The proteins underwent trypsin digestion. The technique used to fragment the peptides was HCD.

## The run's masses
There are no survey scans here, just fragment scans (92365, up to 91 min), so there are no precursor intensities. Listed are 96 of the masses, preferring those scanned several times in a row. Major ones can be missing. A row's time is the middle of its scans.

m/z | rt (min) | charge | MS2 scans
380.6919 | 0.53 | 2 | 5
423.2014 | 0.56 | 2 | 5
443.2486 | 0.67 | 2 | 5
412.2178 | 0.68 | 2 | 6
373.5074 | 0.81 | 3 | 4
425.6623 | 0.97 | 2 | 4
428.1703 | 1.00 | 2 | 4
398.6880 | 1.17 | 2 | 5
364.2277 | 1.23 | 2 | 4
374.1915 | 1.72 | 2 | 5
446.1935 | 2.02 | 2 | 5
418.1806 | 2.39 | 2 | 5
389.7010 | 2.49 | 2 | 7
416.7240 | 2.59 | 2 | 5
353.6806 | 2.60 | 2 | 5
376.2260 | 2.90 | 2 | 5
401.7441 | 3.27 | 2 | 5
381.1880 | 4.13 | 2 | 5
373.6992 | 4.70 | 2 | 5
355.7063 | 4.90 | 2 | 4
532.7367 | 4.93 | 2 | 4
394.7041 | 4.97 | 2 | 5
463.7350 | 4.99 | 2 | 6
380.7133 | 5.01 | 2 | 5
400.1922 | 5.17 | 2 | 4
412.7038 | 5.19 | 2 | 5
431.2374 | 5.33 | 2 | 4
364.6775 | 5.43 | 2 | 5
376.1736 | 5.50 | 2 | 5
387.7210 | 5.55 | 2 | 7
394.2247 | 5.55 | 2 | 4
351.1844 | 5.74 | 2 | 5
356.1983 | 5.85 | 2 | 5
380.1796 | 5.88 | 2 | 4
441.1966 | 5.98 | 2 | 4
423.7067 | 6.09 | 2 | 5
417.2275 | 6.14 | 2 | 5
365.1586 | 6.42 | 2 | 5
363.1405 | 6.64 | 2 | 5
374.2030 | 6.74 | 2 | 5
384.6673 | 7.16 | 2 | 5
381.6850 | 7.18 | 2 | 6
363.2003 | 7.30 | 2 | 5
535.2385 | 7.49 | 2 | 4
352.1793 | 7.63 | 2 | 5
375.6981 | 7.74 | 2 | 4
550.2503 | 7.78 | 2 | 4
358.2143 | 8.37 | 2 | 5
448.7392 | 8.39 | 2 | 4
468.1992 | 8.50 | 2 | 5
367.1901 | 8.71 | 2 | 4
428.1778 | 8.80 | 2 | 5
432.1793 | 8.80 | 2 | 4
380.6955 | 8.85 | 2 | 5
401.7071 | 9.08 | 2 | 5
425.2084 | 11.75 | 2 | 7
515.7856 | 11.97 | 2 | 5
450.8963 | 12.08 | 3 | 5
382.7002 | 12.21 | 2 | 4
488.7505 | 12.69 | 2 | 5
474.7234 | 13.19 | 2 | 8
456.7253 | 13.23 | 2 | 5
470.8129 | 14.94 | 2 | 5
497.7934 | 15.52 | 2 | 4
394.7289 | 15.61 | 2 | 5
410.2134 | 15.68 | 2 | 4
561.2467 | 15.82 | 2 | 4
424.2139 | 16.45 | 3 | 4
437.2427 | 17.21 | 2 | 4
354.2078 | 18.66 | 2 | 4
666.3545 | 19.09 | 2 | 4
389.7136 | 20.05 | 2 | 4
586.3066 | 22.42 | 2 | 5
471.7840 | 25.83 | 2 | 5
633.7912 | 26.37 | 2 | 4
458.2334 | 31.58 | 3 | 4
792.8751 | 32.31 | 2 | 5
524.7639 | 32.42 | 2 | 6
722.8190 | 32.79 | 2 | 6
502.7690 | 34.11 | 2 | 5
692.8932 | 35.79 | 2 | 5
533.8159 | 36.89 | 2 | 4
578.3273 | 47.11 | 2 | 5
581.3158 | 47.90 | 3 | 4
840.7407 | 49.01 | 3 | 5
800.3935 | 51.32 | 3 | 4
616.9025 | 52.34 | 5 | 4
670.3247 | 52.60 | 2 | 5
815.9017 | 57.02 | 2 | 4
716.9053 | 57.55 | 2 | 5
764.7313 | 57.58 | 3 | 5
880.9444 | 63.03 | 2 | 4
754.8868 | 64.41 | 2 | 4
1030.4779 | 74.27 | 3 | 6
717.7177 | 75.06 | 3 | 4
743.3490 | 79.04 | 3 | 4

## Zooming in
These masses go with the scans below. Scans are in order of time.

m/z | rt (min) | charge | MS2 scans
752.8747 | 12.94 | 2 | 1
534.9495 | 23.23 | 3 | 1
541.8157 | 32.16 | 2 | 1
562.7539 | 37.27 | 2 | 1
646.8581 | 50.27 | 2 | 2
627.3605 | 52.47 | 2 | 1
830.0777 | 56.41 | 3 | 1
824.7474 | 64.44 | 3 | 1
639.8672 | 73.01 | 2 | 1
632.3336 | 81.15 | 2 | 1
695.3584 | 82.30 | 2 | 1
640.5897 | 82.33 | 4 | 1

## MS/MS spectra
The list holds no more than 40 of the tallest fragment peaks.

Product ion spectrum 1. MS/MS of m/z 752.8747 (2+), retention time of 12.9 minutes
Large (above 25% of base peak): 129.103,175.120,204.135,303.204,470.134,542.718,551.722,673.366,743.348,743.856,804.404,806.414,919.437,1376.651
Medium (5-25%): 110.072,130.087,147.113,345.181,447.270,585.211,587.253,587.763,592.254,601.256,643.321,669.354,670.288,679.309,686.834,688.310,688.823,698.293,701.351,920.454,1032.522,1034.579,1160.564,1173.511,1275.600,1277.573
Fragment annotation: 175.120 is y1 | 447.270 is y4 | 673.366 is y6 | 804.404 is y7 | 919.437 is y8 | 1032.522 is y9 | 1160.564 is y10 | 1275.600 is y11 | 1376.651 is y12 | 688.823 is y12(2+) | 345.181 is b3 | 701.351 is b6
Best candidate: KTDQLDMPEGSKR
Match confidence: high

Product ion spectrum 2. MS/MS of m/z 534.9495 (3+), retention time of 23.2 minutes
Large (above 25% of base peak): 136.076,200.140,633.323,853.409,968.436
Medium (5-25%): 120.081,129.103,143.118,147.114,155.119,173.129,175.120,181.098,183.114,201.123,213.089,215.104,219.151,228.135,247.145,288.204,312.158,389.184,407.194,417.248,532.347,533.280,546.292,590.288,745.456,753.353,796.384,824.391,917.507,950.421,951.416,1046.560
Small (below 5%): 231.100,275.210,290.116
Fragment annotation: 147.114 is y1 | 275.210 is y2 | 532.347 is y5 | 745.456 is y8 | 917.507 is y10 | 1046.560 is y11 | 228.135 is b2 | 129.103 is y1-H2O | 200.140 is a2
Best candidate: NIETVEGDGGVGSIKK
Match confidence: fairly high

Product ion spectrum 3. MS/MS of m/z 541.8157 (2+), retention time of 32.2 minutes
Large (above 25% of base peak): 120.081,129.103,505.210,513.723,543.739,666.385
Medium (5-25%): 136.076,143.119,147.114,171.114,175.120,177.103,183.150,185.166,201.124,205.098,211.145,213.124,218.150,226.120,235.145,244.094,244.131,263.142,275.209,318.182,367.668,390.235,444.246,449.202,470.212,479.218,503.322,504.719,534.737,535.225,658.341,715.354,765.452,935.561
Fragment annotation: 147.114 is y1 | 275.209 is y2 | 390.235 is y3 | 503.322 is y4 | 666.385 is y5 | 765.452 is y6 | 935.561 is y8 | 205.098 is b2 | 318.182 is b3 | 129.103 is y1-H2O | 177.103 is a2 | 143.119 is int. GL-CO | 171.114 is int. GL | 235.145 is int. VY-CO | 244.131 is int. DK | 263.142 is int. VY | 120.081 is imm F | 136.076 is imm Y
Best candidate: FGLVYIDKK
Match confidence: high

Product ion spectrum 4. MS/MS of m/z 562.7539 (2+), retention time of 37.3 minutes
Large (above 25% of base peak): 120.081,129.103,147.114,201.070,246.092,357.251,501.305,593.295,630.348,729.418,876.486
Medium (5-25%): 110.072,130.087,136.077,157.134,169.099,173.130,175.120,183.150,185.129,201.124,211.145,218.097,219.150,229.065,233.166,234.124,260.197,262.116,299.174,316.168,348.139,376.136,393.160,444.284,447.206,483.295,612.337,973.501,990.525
Fragment annotation: 175.120 is y1 | 136.077 is imm Y
Best candidate: EEIGYDGWR
Match confidence: low

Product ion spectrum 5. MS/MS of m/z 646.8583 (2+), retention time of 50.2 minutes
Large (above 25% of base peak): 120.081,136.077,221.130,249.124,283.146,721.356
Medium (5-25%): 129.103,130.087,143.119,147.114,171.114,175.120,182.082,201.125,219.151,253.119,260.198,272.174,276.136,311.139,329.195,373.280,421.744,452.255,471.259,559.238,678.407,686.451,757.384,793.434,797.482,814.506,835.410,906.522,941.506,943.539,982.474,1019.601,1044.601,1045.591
Fragment annotation: 147.114 is y1 | 260.198 is y2 | 373.280 is y3 | 686.451 is y6 | 814.506 is y7 | 943.539 is y8 | 1044.601 is y9 | 249.124 is b2 | 129.103 is y1-H2O | 130.087 is y1-NH3 | 797.482 is y7-NH3 | 221.130 is a2 | 120.081 is imm F
Best candidate: TFTEQAEILLK
Match confidence: high

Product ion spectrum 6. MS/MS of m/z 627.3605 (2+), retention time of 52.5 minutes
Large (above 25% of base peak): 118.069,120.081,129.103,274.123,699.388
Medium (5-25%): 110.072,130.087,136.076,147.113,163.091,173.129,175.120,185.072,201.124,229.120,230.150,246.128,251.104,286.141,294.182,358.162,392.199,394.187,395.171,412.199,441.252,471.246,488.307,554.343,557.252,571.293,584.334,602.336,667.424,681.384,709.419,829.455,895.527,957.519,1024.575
Fragment annotation: 147.113 is y1 | 294.182 is y2 | 441.252 is y3 | 667.424 is y5 | 895.527 is y7 | 1024.575 is y8 | 230.150 is b2 | 129.103 is y1-H2O | 130.087 is y1-NH3 | 358.162 is int. EDI | 471.246 is int. EDIL | 120.081 is imm F
Best candidate: TKEDILLFFK
Match confidence: fairly high

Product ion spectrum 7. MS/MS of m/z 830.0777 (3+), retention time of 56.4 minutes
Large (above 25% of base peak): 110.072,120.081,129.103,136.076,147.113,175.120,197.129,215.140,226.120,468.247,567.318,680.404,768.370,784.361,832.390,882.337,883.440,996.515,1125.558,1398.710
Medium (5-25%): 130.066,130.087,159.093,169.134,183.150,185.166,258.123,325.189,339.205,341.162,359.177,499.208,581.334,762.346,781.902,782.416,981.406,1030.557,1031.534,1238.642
Fragment annotation: 147.113 is y1 | 762.346 is y6 | 1031.534 is y9 | 1398.710 is y13 | 258.123 is b2 | 359.177 is b3 | 129.103 is y1-H2O | 130.087 is y1-NH3 | 130.066 is y2-NH3(2+) | 341.162 is b3-H2O | 567.318 is b5-H2O | 110.072 is imm H | 120.081 is imm F | 159.093 is imm W
Best candidate: AWTILEGM[Oxidation]TAPQAAGVIHSDFEK
Match confidence: fairly high

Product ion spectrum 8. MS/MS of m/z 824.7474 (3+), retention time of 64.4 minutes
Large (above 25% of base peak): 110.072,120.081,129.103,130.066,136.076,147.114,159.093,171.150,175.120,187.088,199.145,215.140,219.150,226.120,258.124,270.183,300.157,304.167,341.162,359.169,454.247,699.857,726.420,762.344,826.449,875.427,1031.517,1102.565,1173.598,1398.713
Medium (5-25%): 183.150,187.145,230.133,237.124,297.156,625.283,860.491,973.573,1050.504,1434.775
Relative to scan 7, this peptide measures about 15.99 Da lighter. Shared peaks include scan 7's b2, b3, y1, y6, y9 and y13.
Fragment annotation: 147.114 is y1 | 625.283 is y5 | 762.344 is y6 | 875.427 is y7 | 1031.517 is y9 | 1102.565 is y10 | 1173.598 is y11 | 1398.713 is y13 | 699.857 is y13(2+) | 258.124 is b2 | 359.169 is b3 | 129.103 is y1-H2O | 130.066 is y2-NH3(2+) | 341.162 is b3-H2O | 454.247 is b4-H2O | 230.133 is a2 | 187.145 is int. TI-CO | 215.140 is int. TI | 226.120 is int. PQ | 270.183 is int. GVI | 297.156 is int. APQ | 300.157 is int. LEG | 110.072 is imm H | 120.081 is imm F | 159.093 is imm W
Best candidate: AWTILEGMTAPQAAGVIHSDFEK
Match confidence: fairly high

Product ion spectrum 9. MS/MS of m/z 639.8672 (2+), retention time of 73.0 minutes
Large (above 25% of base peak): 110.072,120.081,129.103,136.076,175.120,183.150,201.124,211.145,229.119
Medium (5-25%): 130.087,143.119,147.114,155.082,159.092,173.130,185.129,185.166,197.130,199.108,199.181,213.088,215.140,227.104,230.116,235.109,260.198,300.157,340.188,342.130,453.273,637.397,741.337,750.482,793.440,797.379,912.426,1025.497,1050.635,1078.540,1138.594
Fragment annotation: 147.114 is y1 | 260.198 is y2 | 637.397 is y5 | 750.482 is y6 | 1050.635 is y9 | 229.119 is b2 | 300.157 is b3 | 129.103 is y1-H2O | 130.087 is y1-NH3 | 201.124 is a2 | 136.076 is imm Y
Best candidate: DIATQIYTILK
Match confidence: high

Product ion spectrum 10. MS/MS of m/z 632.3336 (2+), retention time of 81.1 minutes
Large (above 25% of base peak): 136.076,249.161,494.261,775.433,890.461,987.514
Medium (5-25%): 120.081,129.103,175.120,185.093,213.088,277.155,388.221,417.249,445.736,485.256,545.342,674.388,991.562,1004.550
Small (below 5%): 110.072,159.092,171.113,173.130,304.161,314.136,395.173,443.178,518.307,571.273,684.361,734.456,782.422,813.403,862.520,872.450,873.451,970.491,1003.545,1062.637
Fragment annotation: 175.120 is y1 | 304.161 is y2 | 417.249 is y3 | 545.342 is y4 | 674.388 is y5 | 775.433 is y6 | 388.221 is y6(2+) | 890.461 is y7 | 445.736 is y7(2+) | 987.514 is y8 | 494.261 is y8(2+) | 277.155 is b2 | 872.450 is y7-H2O | 970.491 is y8-NH3 | 485.256 is y8-H2O(2+) | 249.161 is a2 | 185.093 is int. PD-CO | 213.088 is int. PD | 314.136 is int. PDT | 443.178 is int. PDTE | 571.273 is int. PDTEK | 684.361 is int. PDTEKL | 136.076 is imm Y | 873.451 is y7-H2O+i
Best candidate: YIPDTEKLER
Match confidence: high

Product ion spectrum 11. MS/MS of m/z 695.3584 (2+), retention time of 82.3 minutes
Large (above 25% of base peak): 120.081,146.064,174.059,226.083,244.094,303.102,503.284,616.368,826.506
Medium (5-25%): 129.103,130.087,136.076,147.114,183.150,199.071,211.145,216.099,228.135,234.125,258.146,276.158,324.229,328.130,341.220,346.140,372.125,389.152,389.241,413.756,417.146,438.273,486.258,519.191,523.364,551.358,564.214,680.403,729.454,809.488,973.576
Fragment annotation: 147.114 is y1 | 276.158 is y2 | 389.241 is y3 | 503.284 is y4 | 616.368 is y5 | 729.454 is y6 | 826.506 is y7 | 413.756 is y7(2+) | 973.576 is y8 | 174.059 is b1 | 303.102 is b2 | 417.146 is b3 | 564.214 is b4 | 129.103 is y1-H2O | 130.087 is y1-NH3 | 258.146 is y2-H2O | 486.258 is y4-NH3 | 809.488 is y7-NH3 | 146.064 is a1 | 389.152 is a3 | 183.150 is int. PI-CO | 211.145 is int. PI | 216.099 is int. EN-CO | 226.083 is int. EN-H2O | 228.135 is int. IN | 244.094 is int. EN | 324.229 is int. PII | 341.220 is int. IIN | 438.273 is int. PIIN | 551.358 is int. PIINL | 680.403 is int. PIINLE | 120.081 is imm F
Best candidate: [Acetyl]-MENFPIINLEK
Match confidence: high

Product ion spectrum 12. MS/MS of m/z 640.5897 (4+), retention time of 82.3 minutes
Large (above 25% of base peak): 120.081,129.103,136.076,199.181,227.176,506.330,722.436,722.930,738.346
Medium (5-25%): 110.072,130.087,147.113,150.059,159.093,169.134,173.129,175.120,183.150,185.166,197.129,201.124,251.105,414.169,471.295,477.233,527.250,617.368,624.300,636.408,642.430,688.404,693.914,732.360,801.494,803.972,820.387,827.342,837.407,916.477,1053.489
Fragment annotation: 175.120 is y1 | 801.494 is y6 | 506.330 is y8(2+) | 636.408 is y10(2+) | 693.914 is y11(2+) | 722.436 is y12(2+) | 803.972 is y13(2+) | 120.081 is imm F | 136.076 is imm Y
Best candidate: LAQSFEYNYGDFIPILRPFLR
Match confidence: fairly high

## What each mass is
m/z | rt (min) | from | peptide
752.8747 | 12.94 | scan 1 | KTDQLDMPEGSKR
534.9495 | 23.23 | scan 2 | NIETVEGDGGVGSIKK
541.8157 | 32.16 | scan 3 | FGLVYIDKK
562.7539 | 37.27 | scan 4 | EEIGYDGWR (uncertain)
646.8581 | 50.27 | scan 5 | TFTEQAEILLK
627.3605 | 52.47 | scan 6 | TKEDILLFFK
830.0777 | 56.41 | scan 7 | AWTILEGM[Oxidation]TAPQAAGVIHSDFEK
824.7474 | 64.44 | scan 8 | AWTILEGMTAPQAAGVIHSDFEK
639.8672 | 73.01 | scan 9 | DIATQIYTILK
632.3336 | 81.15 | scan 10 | YIPDTEKLER
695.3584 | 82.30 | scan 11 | [Acetyl]-MENFPIINLEK
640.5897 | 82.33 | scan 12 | LAQSFEYNYGDFIPILRPFLR